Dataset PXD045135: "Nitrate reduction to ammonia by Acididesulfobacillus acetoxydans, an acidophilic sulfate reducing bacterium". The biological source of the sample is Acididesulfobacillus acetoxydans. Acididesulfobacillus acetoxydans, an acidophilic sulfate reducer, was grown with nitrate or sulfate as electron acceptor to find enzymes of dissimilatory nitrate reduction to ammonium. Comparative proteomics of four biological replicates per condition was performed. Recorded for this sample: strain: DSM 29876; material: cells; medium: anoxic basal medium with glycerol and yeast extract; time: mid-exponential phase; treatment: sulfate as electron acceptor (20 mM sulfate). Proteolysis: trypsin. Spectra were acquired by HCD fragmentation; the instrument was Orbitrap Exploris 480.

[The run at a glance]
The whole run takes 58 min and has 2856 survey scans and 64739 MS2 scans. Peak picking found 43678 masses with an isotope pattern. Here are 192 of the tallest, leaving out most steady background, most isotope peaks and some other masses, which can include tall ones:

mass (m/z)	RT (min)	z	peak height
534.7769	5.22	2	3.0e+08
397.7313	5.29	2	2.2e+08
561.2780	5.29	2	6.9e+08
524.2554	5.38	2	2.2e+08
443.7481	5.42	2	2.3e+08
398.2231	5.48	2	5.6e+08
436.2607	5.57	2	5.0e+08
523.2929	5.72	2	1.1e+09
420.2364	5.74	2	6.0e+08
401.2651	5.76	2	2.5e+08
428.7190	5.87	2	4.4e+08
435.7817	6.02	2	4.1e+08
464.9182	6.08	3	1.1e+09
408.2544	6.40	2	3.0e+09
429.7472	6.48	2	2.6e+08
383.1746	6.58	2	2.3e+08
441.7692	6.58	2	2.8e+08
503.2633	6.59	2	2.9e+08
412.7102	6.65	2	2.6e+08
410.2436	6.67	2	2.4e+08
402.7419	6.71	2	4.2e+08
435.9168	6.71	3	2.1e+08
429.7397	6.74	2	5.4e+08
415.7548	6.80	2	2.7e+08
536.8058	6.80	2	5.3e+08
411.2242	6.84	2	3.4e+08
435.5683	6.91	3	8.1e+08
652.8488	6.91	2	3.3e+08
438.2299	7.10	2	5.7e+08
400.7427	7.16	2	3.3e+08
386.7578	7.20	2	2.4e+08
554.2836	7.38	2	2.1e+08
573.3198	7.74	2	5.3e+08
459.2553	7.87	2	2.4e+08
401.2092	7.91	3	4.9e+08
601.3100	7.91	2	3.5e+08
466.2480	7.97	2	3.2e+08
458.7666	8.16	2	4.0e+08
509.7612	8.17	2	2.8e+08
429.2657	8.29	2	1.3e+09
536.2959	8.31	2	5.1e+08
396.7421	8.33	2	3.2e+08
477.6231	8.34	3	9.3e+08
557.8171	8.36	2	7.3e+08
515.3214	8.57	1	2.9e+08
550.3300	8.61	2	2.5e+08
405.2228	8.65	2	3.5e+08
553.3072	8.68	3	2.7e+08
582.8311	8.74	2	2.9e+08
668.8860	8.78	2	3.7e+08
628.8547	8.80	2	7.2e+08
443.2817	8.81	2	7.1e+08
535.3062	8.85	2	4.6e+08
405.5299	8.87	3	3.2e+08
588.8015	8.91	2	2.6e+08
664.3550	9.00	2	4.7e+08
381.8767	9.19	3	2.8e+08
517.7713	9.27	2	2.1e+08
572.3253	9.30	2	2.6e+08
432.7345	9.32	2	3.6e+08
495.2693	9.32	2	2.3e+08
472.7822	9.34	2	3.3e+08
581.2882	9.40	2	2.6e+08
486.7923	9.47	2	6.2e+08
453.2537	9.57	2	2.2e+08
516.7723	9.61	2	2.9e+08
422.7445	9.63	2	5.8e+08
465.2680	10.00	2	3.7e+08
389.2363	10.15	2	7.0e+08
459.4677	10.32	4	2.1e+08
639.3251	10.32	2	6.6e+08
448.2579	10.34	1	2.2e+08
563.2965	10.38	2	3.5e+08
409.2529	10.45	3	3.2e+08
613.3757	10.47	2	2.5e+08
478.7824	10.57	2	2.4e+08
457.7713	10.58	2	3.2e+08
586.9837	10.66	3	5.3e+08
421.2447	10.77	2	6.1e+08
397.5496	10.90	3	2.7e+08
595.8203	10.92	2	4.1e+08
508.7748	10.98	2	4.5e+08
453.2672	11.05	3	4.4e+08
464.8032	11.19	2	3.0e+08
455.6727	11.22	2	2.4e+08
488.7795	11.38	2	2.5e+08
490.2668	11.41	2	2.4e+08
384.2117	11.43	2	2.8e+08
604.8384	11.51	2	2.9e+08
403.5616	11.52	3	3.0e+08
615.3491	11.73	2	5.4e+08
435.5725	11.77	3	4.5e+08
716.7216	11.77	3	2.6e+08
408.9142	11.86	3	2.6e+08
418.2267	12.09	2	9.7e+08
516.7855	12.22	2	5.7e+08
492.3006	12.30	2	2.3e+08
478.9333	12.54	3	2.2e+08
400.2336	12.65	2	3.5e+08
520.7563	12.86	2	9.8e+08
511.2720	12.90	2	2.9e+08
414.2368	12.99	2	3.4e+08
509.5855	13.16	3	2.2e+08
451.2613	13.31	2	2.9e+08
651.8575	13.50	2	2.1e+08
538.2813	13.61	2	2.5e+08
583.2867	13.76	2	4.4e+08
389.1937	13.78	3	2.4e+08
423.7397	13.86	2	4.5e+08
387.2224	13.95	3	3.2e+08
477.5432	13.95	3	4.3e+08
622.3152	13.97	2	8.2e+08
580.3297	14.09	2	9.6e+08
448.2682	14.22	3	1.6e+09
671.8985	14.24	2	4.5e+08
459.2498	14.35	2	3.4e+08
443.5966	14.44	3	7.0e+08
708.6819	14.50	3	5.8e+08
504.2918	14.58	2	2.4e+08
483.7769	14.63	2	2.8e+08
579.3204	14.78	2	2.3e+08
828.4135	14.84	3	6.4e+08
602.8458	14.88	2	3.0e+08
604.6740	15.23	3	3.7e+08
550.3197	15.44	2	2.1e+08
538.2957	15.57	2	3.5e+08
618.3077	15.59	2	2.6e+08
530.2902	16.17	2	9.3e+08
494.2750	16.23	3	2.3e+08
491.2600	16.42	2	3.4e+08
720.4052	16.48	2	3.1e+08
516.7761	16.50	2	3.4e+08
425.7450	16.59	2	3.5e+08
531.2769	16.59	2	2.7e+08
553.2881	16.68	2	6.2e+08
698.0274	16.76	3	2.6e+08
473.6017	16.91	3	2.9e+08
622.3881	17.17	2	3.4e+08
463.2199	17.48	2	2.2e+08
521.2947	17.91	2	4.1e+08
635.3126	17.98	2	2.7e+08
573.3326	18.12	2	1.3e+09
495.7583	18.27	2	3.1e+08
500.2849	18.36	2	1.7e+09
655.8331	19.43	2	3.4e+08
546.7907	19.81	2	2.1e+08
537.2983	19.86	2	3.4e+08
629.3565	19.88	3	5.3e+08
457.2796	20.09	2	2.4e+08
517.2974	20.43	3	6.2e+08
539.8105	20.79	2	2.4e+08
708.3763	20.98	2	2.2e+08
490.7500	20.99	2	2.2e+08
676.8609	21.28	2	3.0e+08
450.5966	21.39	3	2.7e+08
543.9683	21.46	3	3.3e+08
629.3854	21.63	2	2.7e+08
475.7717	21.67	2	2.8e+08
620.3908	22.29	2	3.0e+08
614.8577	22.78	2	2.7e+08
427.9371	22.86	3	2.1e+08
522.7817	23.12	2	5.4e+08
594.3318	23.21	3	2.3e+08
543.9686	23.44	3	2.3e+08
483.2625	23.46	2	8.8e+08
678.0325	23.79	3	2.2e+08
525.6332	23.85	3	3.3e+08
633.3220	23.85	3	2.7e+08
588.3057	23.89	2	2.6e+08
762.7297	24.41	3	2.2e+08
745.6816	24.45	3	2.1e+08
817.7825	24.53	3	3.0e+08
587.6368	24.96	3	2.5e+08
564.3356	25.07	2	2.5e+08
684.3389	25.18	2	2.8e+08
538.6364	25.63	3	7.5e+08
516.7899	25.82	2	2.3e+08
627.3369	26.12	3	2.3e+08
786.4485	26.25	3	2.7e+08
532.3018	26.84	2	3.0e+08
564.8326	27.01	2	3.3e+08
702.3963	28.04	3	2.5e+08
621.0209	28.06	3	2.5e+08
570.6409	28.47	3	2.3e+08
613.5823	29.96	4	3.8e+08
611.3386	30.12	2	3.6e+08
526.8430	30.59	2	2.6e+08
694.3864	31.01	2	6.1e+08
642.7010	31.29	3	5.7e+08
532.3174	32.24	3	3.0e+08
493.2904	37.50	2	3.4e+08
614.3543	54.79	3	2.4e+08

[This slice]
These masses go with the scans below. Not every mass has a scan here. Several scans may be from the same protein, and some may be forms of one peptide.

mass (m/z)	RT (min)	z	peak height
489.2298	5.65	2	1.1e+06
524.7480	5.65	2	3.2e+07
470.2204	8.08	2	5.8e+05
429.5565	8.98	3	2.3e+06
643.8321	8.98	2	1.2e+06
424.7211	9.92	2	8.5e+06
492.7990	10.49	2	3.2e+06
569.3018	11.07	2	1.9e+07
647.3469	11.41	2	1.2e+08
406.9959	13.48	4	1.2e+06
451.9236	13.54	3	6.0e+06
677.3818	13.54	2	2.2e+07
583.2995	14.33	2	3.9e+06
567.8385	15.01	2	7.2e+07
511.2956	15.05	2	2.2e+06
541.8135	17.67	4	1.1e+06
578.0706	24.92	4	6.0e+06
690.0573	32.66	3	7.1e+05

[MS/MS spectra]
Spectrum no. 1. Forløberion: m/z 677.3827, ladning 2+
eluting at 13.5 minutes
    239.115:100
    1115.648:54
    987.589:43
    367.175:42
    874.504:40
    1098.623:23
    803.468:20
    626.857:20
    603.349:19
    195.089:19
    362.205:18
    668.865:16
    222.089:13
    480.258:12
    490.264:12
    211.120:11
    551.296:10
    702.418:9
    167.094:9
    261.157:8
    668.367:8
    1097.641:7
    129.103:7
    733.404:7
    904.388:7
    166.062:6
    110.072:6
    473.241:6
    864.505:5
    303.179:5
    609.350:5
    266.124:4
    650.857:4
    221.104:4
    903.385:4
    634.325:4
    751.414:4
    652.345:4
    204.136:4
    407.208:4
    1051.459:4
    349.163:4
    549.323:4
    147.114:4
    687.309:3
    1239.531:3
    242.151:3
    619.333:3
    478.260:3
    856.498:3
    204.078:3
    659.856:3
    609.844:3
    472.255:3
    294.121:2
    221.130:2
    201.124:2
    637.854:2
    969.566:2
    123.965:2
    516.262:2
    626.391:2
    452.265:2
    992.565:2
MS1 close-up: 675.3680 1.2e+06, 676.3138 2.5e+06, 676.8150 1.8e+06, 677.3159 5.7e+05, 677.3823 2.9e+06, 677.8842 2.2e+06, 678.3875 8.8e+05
Explained peaks:
  147.114 y1
  204.136 y2
  261.157 y3
  362.205 y4
  490.264 y5
  603.349 y6
  702.418 y7
  803.468 y8
  874.504 y9
  987.589 y10
  1115.648 y11
  626.857 y12^2+
  239.115 b2
  367.175 b3
  480.258 b4
  551.296 b5
  652.345 b6
  751.414 b7
  864.505 b8
  992.565 b9
  129.103 y1-H2O
  472.255 y5-H2O
  473.241 y5-NH3
  856.498 y9-H2O
  1097.641 y11-H2O
  1098.623 y11-NH3
  549.323 y11-H2O^2+
  221.104 b2-H2O
  349.163 b3-H2O
  733.404 b7-H2O
  211.120 a2
  452.265 a4
  668.865 precursor-NH3^2+
  201.124 TV internal
  242.151 QL internal
  266.124 HQ internal
  110.072 Imm-H
Peptide call: THQLATVLQTGGK
Match confidence: 99%
Other possibilities: none in contention
From: Twitching mobility protein (DEACI_1537, A0A8S0WP09)

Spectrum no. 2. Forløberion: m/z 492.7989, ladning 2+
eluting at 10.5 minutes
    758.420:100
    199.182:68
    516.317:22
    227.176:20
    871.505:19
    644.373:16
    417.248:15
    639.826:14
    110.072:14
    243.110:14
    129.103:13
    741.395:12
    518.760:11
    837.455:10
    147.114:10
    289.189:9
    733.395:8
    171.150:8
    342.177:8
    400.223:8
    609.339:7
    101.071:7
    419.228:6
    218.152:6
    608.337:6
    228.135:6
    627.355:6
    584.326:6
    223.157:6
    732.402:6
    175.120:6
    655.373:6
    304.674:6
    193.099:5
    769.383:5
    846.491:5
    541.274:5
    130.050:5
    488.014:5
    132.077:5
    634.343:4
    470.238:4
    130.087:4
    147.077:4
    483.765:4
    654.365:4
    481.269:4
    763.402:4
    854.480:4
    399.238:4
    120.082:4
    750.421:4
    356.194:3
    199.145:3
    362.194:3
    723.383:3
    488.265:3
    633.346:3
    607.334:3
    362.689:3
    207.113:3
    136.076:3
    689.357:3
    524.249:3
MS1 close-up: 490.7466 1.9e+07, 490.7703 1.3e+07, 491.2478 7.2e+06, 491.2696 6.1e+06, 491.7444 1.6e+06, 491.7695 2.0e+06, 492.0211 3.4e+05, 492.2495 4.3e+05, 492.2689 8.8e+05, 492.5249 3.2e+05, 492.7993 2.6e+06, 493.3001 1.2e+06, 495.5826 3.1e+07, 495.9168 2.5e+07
Explained peaks:
  147.114 y1
  218.152 y2
  289.189 y3
  417.248 y4
  516.317 y5
  644.373 y6
  758.420 y7
  871.505 y8
  227.176 b2
  129.103 y1-H2O
  130.087 y1-NH3
  399.238 y4-H2O
  400.223 y4-NH3
  627.355 y6-NH3
  741.395 y7-NH3
  854.480 y8-NH3
  750.421 b7-NH3
  199.182 a2
  228.135 LN internal
  243.110 NQ internal
  342.177 NQV internal
  356.194 LNQ internal
  470.238 NQVQ internal
  101.071 Imm-Q
Peptide call: LLNQVQAAK
Match confidence: 99%
Other possibilities: none in contention
From: Twitching mobility protein (DEACI_1537, A0A8S0WP09)

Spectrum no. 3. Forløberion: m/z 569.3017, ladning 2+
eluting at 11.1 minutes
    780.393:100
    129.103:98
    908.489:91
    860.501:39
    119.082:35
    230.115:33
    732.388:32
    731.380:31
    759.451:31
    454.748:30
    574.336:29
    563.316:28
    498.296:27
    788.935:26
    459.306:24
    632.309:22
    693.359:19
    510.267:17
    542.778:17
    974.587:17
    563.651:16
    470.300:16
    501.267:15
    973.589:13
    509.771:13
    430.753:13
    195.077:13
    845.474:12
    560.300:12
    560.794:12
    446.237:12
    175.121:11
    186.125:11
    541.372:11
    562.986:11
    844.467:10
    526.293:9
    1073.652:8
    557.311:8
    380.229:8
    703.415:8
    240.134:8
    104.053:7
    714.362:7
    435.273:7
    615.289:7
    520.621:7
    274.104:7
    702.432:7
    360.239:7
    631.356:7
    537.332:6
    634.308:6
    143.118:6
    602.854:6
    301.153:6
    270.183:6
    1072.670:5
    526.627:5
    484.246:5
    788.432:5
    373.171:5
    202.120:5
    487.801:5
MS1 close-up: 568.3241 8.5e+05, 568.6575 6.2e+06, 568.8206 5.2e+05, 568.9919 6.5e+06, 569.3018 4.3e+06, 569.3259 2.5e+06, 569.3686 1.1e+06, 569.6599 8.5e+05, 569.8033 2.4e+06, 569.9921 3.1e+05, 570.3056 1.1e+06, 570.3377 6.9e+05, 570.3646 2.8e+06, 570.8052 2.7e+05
Explained peaks:
  175.121 y1
  435.273 y3
  693.359 y5
  780.393 y6
  908.489 y7
  454.748 y7^2+
  230.115 b2
  446.237 y7-NH3^2+
  509.771 y8-H2O^2+
  510.267 y8-NH3^2+
  202.120 a2
  560.300 precursor-H2O^2+
  560.794 precursor-NH3^2+
Peptide call: TQKSEELFR
Match confidence: 99%
Other possibilities: none in contention
From: Leucine dehydrogenase (DEACI_2530, A0A8S0WGR4)
Apparently also in the isolation window: KGDTVMVITGKDVGRK [z=3] - b2 186.125, b3 301.153, y3 360.239, y4 459.306, b5 501.267, y5 574.336, b6 632.309, y6 702.432, b7 731.380, y7 759.451, b8 844.467, y8 860.501, y9 973.589

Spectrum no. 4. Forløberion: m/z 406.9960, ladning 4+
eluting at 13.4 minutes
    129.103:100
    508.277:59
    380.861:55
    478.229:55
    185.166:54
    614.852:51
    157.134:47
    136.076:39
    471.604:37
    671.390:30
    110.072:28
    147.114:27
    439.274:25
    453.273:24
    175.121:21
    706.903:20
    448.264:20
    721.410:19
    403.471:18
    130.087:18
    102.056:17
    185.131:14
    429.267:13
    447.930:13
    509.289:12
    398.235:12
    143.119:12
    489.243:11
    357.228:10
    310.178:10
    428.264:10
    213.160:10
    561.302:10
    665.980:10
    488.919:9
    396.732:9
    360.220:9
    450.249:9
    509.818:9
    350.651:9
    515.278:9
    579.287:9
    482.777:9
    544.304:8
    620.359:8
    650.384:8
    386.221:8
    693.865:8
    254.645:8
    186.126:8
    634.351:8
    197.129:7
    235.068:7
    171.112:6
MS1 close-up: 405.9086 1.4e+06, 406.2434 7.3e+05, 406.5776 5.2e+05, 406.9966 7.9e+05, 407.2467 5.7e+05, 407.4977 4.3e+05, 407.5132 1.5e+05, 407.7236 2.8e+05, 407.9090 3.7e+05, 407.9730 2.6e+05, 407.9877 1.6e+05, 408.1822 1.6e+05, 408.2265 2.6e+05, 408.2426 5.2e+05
Explained peaks:
  147.114 y1
  310.178 y2
  508.277 y4
  254.645 y4^2+
  515.278 y8^2+
  614.852 y10^2+
  671.390 y11^2+
  447.930 y11^3+
  706.903 y12^2+
  471.604 y12^3+
  213.160 b2
  439.274 b12^3+
  129.103 y1-H2O
  130.087 y1-NH3
  185.166 a2
  157.134 IA-CO internal
  185.131 IA internal
  110.072 Imm-H
  136.076 Imm-Y
  448.264 y11^3+ isotope
Peptide call: VIAIAKRDHIPTYK
Match confidence: 99%
Other possibilities: none in contention
From: Leucine dehydrogenase (DEACI_2530, A0A8S0WGR4)

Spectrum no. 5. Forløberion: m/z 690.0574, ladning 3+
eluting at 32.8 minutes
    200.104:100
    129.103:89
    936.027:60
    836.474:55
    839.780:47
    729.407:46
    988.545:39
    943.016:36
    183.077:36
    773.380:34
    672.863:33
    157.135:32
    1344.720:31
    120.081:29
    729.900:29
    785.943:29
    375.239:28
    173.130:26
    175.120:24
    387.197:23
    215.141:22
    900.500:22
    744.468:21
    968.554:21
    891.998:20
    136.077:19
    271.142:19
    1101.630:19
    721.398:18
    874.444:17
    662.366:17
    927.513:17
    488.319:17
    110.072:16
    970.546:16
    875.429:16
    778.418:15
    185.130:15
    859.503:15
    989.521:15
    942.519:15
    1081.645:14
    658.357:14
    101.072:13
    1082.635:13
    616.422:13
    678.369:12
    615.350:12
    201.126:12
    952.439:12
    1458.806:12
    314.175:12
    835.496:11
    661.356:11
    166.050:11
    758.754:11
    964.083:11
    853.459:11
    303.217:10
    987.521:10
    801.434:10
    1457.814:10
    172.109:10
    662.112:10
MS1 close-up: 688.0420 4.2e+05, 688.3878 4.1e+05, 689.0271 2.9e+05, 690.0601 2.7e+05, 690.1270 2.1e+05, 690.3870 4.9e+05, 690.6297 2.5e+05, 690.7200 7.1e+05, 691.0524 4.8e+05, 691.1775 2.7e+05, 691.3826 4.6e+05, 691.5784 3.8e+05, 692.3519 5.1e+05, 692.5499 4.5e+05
Explained peaks:
  175.120 y1
  773.380 y7
  387.197 y7^2+
  874.444 y8
  987.521 y9
  721.398 y13^2+
  891.998 y16^2+
  942.519 y17^2+
  185.130 b2
  968.554 b9
  1081.645 b10
  157.135 a2
  101.072 Imm-Q
Peptide call: AITDLLRQGIITPETAAER
Match confidence: 90%
Other possibilities: none in contention
From: Twitching mobility protein (DEACI_1537, A0A8S0WP09)
Apparently also in the isolation window: AQAQTLLDQLEDQKISLR [z=3] - b2 200.104, b3 271.142, y3 375.239, y5 616.422, y7 859.503, y8 988.545, y9 1101.630, y11 1344.720, y12 1457.814

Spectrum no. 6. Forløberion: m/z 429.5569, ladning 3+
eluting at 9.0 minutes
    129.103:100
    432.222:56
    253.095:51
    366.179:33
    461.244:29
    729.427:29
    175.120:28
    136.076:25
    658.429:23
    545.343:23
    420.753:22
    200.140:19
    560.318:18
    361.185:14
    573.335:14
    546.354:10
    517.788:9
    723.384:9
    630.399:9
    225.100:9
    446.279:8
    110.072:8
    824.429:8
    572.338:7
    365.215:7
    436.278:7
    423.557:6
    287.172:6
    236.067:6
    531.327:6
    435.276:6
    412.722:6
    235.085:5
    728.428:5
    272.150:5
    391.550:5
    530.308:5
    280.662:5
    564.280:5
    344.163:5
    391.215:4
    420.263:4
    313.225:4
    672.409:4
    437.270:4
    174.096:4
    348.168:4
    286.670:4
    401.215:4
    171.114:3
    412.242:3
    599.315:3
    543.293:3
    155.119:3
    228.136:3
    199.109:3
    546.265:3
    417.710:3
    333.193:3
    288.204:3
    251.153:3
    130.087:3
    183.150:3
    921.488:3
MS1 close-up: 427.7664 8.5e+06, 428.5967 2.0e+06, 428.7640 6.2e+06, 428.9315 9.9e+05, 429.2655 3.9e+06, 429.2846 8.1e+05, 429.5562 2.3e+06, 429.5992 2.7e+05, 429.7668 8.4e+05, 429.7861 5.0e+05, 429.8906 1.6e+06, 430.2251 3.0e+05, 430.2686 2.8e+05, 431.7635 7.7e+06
Explained peaks:
  175.120 y1
  361.185 y3
  432.222 y4
  560.318 y5
  280.662 y5^2+
  723.384 y6
  824.429 y7
  412.722 y7^2+
  921.488 y8
  461.244 y8^2+
  517.788 y9^2+
  391.215 y10^3+
  253.095 b2
  366.179 b3
  564.280 b5
  344.163 y3-NH3
  543.293 y5-NH3
  272.150 y5-NH3^2+
  235.085 b2-H2O
  348.168 b3-H2O
  546.265 b5-H2O
  225.100 a2
  423.557 precursor-H2O^3+
  171.114 PT-CO internal
  199.109 PT internal
  200.140 KA internal
  251.153 HI internal
  110.072 Imm-H
  136.076 Imm-Y
  391.550 y10^3+ isotope
Peptide call: DHIPTYKAADR
Match confidence: 99%
Other possibilities: none in contention
From: Leucine dehydrogenase (DEACI_2530, A0A8S0WGR4)

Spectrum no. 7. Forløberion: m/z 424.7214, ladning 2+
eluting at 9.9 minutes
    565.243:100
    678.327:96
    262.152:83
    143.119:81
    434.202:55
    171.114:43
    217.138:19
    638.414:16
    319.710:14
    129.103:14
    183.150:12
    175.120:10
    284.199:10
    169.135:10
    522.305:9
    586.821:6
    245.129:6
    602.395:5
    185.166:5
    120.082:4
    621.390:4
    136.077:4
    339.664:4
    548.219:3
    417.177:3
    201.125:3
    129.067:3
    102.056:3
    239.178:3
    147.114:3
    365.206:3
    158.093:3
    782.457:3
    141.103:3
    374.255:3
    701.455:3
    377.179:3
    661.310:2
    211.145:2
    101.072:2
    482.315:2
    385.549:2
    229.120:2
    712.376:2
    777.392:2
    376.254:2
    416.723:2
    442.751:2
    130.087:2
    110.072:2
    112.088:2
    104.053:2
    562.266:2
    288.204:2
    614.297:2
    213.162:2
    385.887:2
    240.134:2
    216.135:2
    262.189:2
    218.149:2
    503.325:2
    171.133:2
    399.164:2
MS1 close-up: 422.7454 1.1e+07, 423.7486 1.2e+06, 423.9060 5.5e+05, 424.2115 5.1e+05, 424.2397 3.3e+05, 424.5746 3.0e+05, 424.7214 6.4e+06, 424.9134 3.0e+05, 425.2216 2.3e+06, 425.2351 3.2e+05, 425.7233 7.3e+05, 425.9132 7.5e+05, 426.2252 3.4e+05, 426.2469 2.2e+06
Explained peaks:
  175.120 y1
  262.152 y2
  377.179 y3
  434.202 y4
  565.243 y5
  678.327 y6
  339.664 y6^2+
  777.392 y7
  171.114 b2
  284.199 b3
  158.093 y1-NH3
  417.177 y4-NH3
  548.219 y5-NH3
  143.119 a2
  185.166 VI-CO internal
  213.162 VI internal
  104.053 Imm-M
  112.088 Imm-R-NH3
Peptide call: AVIMGDSR
Match confidence: 99%
Other possibilities: none in contention
From: Leucine dehydrogenase (DEACI_2530, A0A8S0WGR4)

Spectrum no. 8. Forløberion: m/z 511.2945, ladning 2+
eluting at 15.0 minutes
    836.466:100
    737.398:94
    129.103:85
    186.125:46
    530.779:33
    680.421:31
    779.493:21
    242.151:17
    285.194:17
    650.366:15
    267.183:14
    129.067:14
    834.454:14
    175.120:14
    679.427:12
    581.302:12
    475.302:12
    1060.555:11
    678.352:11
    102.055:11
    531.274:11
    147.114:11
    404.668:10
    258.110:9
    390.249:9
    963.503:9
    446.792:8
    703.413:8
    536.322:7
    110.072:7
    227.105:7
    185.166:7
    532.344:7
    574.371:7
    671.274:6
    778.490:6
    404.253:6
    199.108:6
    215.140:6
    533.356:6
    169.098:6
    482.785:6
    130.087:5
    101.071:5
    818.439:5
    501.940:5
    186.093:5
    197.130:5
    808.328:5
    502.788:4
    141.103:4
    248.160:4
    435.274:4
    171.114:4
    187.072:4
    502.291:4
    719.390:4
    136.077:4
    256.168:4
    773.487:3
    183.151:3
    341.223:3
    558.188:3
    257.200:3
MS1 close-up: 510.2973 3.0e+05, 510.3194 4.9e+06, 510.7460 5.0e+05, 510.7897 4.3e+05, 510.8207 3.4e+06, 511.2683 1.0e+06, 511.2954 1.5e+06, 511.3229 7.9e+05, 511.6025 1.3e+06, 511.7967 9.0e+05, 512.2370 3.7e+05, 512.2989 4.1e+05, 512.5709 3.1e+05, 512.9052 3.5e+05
Explained peaks:
  175.120 y1
  435.274 y3
  536.322 y4
  650.366 y5
  737.398 y6
  836.466 y7
  482.785 y8^2+
  186.125 b2
  285.194 b3
  719.390 y6-H2O
  169.098 b2-NH3
  267.183 b3-H2O
  257.200 a3
  502.291 precursor-H2O^2+
  502.788 precursor-H2O^2+ isotope
Peptide call: GKVSNTFLR
Match confidence: 99%
Other possibilities: none in contention
From: Leucine dehydrogenase (DEACI_2530, A0A8S0WGR4)

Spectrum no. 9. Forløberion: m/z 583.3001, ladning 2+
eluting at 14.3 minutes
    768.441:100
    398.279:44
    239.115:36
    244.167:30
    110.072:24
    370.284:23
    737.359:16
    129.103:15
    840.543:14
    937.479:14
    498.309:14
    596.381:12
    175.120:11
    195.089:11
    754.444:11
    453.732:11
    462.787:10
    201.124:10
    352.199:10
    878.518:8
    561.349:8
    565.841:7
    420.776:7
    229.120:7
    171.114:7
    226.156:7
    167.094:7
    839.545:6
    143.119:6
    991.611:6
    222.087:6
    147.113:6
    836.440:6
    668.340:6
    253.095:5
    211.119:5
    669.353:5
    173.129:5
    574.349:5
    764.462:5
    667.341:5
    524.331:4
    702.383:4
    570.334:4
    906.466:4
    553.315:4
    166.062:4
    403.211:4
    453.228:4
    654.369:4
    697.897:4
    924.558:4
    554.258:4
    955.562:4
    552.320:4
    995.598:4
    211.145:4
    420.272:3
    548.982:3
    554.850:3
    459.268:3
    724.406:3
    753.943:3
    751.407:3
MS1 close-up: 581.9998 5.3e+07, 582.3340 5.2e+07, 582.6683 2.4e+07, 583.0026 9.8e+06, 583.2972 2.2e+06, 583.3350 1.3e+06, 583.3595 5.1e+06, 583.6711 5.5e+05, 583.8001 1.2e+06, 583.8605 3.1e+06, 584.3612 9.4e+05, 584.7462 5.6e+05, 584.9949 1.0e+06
Explained peaks:
  175.120 y1
  459.268 y4
  737.359 y6
  836.440 y7
  937.479 y8
  229.120 b2
  201.124 a2
Peptide call: VETVYDNVAR
Match confidence: 90%
Other possibilities: none in contention
From: Leucine dehydrogenase (DEACI_2530, A0A8S0WGR4)

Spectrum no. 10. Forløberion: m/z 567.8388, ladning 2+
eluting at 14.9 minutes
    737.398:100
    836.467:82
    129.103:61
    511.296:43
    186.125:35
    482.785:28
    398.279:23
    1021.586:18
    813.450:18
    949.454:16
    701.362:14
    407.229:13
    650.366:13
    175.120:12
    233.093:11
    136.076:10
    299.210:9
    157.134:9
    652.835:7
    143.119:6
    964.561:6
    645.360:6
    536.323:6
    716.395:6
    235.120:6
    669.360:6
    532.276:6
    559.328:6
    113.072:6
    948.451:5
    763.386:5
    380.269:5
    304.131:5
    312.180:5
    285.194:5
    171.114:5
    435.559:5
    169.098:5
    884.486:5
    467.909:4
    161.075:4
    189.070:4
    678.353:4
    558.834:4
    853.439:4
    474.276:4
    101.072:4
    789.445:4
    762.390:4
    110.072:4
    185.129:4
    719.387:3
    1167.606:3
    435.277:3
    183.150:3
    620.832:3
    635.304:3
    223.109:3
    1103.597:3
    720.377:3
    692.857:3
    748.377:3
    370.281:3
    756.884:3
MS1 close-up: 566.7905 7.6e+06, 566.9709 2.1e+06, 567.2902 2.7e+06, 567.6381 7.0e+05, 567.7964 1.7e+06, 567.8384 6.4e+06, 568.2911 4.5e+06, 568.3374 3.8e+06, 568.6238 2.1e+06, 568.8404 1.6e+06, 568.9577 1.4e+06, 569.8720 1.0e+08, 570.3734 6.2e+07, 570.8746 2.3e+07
Against scan 8, this peptide measures about 113.09 Da heavier. The peaks in common include that scan's y1, y3, y4, y5, y6, y7 and y8^2+. Shifted by that mass: that scan's b2 to 299.210 (b3 here), b3 to 398.279 (b4 here).
Explained peaks:
  175.120 y1
  435.277 y3
  536.323 y4
  650.366 y5
  737.398 y6
  836.467 y7
  964.561 y8
  482.785 y8^2+
  1021.586 y9
  511.296 y9^2+
  171.114 b2
  299.210 b3
  398.279 b4
  719.387 y6-H2O
  720.377 y6-NH3
  474.276 y8-NH3^2+
  380.269 b4-H2O
  143.119 a2
  370.281 a4
  558.834 precursor-H2O^2+
  559.328 precursor-NH3^2+
  186.125 GK internal
  285.194 GKV internal
Peptide call: IGKVSNTFLR
Match confidence: 99%
Other possibilities: none in contention
From: Leucine dehydrogenase (DEACI_2530, A0A8S0WGR4)

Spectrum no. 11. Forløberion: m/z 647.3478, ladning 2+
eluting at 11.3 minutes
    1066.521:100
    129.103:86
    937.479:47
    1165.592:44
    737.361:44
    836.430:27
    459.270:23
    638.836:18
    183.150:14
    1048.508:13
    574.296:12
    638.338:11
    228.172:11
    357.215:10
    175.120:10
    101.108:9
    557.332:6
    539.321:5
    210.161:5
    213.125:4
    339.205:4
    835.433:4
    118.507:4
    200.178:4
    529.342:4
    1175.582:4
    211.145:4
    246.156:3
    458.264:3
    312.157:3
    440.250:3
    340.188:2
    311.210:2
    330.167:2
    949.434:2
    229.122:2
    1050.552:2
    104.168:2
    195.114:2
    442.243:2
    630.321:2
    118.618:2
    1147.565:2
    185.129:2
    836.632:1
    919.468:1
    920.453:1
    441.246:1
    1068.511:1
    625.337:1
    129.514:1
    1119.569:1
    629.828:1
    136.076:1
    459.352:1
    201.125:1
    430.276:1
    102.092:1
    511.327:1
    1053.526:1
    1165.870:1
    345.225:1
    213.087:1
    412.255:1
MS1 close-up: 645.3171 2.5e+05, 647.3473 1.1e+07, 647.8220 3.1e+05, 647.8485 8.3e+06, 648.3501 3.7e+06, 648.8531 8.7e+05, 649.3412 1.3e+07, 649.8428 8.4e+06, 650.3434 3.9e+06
Compared with scan 9, this peptide measures about 128.10 Da heavier. Shared peaks include that scan's y1, y4, y6, y7 and y8. Shifted by that mass: scan 9's b2 to 357.215 (b3 here).
Explained peaks:
  175.120 y1
  246.156 y2
  345.225 y3
  459.270 y4
  574.296 y5
  737.361 y6
  836.430 y7
  937.479 y8
  1066.521 y9
  1165.592 y10
  228.172 b2
  357.215 b3
  458.264 b4
  557.332 b5
  1119.569 b10
  442.243 y4-NH3
  919.468 y8-H2O
  920.453 y8-NH3
  1048.508 y9-H2O
  210.161 b2-H2O
  211.145 b2-NH3
  339.205 b3-H2O
  340.188 b3-NH3
  440.250 b4-H2O
  539.321 b5-H2O
  101.108 a1
  200.178 a2
  638.338 precursor-H2O^2+
  638.836 precursor-NH3^2+
  201.125 TV internal
  312.157 VET-H2O internal
  330.167 VET internal
  136.076 Imm-Y
Peptide call: KVETVYDNVAR
Match confidence: 99%
Other possibilities: none in contention
From: Leucine dehydrogenase (DEACI_2530, A0A8S0WGR4)

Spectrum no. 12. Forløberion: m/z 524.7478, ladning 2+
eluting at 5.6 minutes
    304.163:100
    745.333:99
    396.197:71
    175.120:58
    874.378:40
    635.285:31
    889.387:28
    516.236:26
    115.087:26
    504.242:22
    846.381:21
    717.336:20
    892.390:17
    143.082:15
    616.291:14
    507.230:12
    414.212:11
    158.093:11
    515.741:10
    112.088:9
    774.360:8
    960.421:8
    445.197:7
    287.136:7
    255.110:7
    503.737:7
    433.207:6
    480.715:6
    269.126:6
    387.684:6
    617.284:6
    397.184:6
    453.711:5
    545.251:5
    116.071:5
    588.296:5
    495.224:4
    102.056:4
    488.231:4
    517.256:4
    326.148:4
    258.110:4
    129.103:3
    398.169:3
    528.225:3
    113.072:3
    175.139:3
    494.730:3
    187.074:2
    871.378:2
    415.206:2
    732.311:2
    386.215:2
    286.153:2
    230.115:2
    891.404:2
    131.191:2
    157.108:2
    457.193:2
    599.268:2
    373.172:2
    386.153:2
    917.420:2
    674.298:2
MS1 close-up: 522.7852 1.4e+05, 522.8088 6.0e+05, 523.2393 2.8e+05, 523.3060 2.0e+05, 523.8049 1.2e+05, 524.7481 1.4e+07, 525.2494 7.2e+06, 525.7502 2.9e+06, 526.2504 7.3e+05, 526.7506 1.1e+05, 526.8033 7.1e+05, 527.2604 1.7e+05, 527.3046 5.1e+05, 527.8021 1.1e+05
Explained peaks:
  175.120 y1
  304.163 y2
  433.207 y3
  504.242 y4
  635.285 y5
  396.197 y6^2+
  453.711 y7^2+
  143.082 b2
  258.110 b3
  414.212 b4
  545.251 b5
  616.291 b6
  745.333 b7
  373.172 b7^2+
  874.378 b8
  157.108 y1-H2O
  158.093 y1-NH3
  286.153 y2-H2O
  287.136 y2-NH3
  774.360 y6-NH3
  387.684 y6-NH3^2+
  889.387 y7-NH3
  445.197 y7-NH3^2+
  960.421 y8-NH3
  480.715 y8-NH3^2+
  397.184 b4-NH3
  528.225 b5-NH3
  599.268 b6-NH3
  115.087 a2
  230.115 a3
  386.215 a4
  517.256 a5
  588.296 a6
  717.336 a7
  846.381 a8
  515.741 precursor-H2O^2+
  516.236 precursor-NH3^2+
  187.074 AD internal
  488.231 RMAE internal
  102.056 Imm-E
  112.088 Imm-R-NH3
Peptide call: AADRMAEER
Match confidence: 99%
Other possibilities: none in contention
From: Leucine dehydrogenase (DEACI_2530, A0A8S0WGR4)

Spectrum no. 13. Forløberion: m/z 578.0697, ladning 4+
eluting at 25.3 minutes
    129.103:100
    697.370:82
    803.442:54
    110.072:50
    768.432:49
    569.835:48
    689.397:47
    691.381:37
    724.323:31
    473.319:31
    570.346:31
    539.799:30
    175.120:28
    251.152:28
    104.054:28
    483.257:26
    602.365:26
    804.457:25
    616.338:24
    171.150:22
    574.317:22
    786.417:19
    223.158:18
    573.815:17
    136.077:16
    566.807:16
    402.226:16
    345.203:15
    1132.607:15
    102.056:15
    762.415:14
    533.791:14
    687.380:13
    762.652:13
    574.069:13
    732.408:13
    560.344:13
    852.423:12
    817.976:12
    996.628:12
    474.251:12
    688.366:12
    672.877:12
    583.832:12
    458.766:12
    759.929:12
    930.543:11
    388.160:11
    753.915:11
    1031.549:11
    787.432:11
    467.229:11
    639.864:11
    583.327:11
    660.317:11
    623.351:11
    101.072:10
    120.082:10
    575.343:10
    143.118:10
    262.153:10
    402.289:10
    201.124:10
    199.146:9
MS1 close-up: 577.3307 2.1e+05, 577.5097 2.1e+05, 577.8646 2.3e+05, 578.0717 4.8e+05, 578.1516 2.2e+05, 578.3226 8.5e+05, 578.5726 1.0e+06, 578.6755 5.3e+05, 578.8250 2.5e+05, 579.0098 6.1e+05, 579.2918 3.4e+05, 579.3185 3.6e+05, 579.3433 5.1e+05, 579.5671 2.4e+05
Explained peaks:
  175.120 y1
  402.289 y3
  473.319 y4
  602.365 y5
  689.397 y6
  345.203 y6^2+
  803.442 y7
  402.226 y7^2+
  458.766 y8^2+
  1031.549 y9
  1132.607 y10
  566.807 y10^2+
  616.338 y11^2+
  672.877 y12^2+
  251.152 b2
  467.229 b4
  724.323 b7
  852.423 b8
  483.257 b9^2+
  539.799 b10^2+
  639.864 b12^2+
  697.370 b13^2+
  753.915 b14^2+
  786.417 y7-NH3
  474.251 b9-H2O^2+
  688.366 b13-H2O^2+
  223.158 a2
  573.815 precursor-NH3^4+
  201.124 VT internal
  102.056 Imm-E
  110.072 Imm-H
  574.069 precursor-NH3^4+ isotope
  574.317 precursor-NH3^4+ 2nd isotope
Peptide call: HLTDEGAKLIVTDINSEAVKR
Match confidence: 99%
Other possibilities: none in contention
From: Leucine dehydrogenase (DEACI_2530, A0A8S0WGR4)

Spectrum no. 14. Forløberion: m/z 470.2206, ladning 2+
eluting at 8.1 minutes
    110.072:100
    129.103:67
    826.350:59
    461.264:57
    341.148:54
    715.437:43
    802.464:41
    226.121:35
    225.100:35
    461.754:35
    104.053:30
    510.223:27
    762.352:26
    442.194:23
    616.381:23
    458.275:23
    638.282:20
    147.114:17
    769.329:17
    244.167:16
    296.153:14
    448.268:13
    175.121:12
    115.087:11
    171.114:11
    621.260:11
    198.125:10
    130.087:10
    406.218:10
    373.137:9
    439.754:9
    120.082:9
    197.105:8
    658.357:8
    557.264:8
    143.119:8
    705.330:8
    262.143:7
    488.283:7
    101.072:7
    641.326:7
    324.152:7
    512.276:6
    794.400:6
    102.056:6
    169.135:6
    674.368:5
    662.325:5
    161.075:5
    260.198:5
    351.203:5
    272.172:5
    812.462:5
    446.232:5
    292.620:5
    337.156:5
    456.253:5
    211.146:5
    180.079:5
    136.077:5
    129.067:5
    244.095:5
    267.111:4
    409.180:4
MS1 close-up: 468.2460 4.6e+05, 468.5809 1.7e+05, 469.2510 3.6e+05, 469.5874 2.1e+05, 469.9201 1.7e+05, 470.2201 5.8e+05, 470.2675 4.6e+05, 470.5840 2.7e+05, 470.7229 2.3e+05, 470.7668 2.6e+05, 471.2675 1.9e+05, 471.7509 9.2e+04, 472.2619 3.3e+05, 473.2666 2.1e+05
Explained peaks:
  147.114 y1
  262.143 y2
  409.180 y3
  510.223 y4
  638.282 y5
  769.329 y6
  826.350 y7
  171.114 b2
  129.103 y1-H2O
  130.087 y1-NH3
  446.232 y4-CH4SO
  621.260 y5-NH3
  705.330 y6-CH4SO
  762.352 y7-CH4SO
  143.119 a2
  101.072 Imm-Q
  104.053 Imm-M
Peptide call: LGMQTM[Oxidation]DK
Match confidence: 99%
Other possibilities: none in contention
From: Twitching mobility protein (DEACI_1537, A0A8S0WP09)

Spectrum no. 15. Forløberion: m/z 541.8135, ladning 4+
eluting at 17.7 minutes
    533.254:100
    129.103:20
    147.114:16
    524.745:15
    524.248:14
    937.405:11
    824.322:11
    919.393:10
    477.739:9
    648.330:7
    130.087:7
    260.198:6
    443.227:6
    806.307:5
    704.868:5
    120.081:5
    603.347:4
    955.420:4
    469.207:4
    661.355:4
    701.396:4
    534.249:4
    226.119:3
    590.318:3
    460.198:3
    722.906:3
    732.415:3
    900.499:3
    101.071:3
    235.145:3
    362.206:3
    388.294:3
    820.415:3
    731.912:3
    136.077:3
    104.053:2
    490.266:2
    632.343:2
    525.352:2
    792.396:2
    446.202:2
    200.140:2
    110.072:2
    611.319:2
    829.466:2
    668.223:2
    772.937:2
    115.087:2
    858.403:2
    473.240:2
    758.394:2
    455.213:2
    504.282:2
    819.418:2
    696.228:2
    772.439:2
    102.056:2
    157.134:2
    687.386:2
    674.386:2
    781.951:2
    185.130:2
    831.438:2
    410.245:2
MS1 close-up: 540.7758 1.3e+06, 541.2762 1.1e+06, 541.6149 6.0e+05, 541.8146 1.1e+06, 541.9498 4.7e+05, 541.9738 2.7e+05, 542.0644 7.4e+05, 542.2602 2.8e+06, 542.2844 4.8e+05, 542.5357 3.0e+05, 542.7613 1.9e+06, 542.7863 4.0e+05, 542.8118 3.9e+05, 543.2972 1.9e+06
Against scan 1, the neutral mass is about 810.47 Da heavier. The peaks in common include that scan's y1, y4, y5 and y6.
Explained peaks:
  147.114 y1
  362.206 y4
  490.266 y5
  603.347 y6
  731.912 b13^2+
  129.103 y1-H2O
  130.087 y1-NH3
  473.240 y5-NH3
  732.415 y14-H2O^2+
  722.906 b13-H2O^2+
  772.439 b14-H2O^2+
  772.937 b14-NH3^2+
  829.466 b15-NH3^2+
  200.140 a2
  101.071 Imm-Q
  102.056 Imm-E
  110.072 Imm-H
Peptide call: NLIREGKTHQLATVLQTGGK
Match confidence: 90%
Other possibilities: none in contention
From: Twitching mobility protein (DEACI_1537, A0A8S0WP09)

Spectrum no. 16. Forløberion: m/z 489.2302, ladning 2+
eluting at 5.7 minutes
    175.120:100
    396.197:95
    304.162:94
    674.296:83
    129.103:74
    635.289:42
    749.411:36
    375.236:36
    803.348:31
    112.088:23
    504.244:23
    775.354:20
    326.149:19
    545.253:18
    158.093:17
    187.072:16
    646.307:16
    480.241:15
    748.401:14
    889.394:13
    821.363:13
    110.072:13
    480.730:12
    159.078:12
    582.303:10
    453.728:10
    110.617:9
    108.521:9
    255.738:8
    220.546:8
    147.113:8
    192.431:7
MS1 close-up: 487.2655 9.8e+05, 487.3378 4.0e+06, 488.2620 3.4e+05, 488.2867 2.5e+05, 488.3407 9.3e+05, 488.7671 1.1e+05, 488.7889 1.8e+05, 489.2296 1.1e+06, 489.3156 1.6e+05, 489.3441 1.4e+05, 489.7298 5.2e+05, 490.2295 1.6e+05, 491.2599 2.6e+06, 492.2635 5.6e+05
Relative to scan 12, the neutral mass is about 71.04 Da lighter. The two peak together, so the shorter may have broken off the longer in the ion source. Recurring here: scan 12's y1, y2, y4, y5 and y6^2+. Moved by the same mass: that scan's b3 to 187.072 (b2 here), b6 to 545.253 (b5 here), b7 to 674.296 (b6 here).
Explained peaks:
  175.120 y1
  304.162 y2
  504.244 y4
  635.289 y5
  396.197 y6^2+
  187.072 b2
  545.253 b5
  674.296 b6
  158.093 y1-NH3
  889.394 y7-NH3
  326.149 b3-NH3
  159.078 a2
  112.088 Imm-R-NH3
Peptide call: ADRMAEER
Match confidence: 99%
Other possibilities: none in contention
From: Leucine dehydrogenase (DEACI_2530, A0A8S0WGR4)

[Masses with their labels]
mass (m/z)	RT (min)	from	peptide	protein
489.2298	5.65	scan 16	ADRMAEER	Leucine dehydrogenase (A0A8S0WGR4)
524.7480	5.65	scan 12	AADRMAEER	Leucine dehydrogenase (A0A8S0WGR4)
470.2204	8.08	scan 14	LGMQTM[Oxidation]DK	Twitching mobility protein (A0A8S0WP09)
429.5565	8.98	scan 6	DHIPTYKAADR	Leucine dehydrogenase (A0A8S0WGR4)
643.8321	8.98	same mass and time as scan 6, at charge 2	DHIPTYKAADR	Leucine dehydrogenase (A0A8S0WGR4)
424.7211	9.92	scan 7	AVIMGDSR	Leucine dehydrogenase (A0A8S0WGR4)
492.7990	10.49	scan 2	LLNQVQAAK	Twitching mobility protein (A0A8S0WP09)
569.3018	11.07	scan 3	TQKSEELFR	Leucine dehydrogenase (A0A8S0WGR4)
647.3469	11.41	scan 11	KVETVYDNVAR	Leucine dehydrogenase (A0A8S0WGR4)
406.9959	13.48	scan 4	VIAIAKRDHIPTYK	Leucine dehydrogenase (A0A8S0WGR4)
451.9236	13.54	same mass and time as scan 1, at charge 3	THQLATVLQTGGK	Twitching mobility protein (A0A8S0WP09)
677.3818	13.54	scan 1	THQLATVLQTGGK	Twitching mobility protein (A0A8S0WP09)
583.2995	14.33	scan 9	VETVYDNVAR	Leucine dehydrogenase (A0A8S0WGR4)
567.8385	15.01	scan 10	IGKVSNTFLR	Leucine dehydrogenase (A0A8S0WGR4)
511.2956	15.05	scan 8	GKVSNTFLR	Leucine dehydrogenase (A0A8S0WGR4)
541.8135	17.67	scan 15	NLIREGKTHQLATVLQTGGK	Twitching mobility protein (A0A8S0WP09)
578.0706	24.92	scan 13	HLTDEGAKLIVTDINSEAVKR	Leucine dehydrogenase (A0A8S0WGR4)
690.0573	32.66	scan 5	AITDLLRQGIITPETAAER	Twitching mobility protein (A0A8S0WP09)

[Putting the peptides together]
- Scans 1, 2, 5, 14 and 15: 5 peptides of Twitching mobility protein (DEACI_1537, A0A8S0WP09). These scans cover residues 55-63 and 293-339 of its 352 residues.
- Scans 3, 4, 6, 7, 8, 9, 10, 11, 12, 13 and 16: 11 peptides of Leucine dehydrogenase (DEACI_2530, A0A8S0WGR4). These scans cover residues 81-97, 191-211, 309-342 and 346-355 of its 355 residues.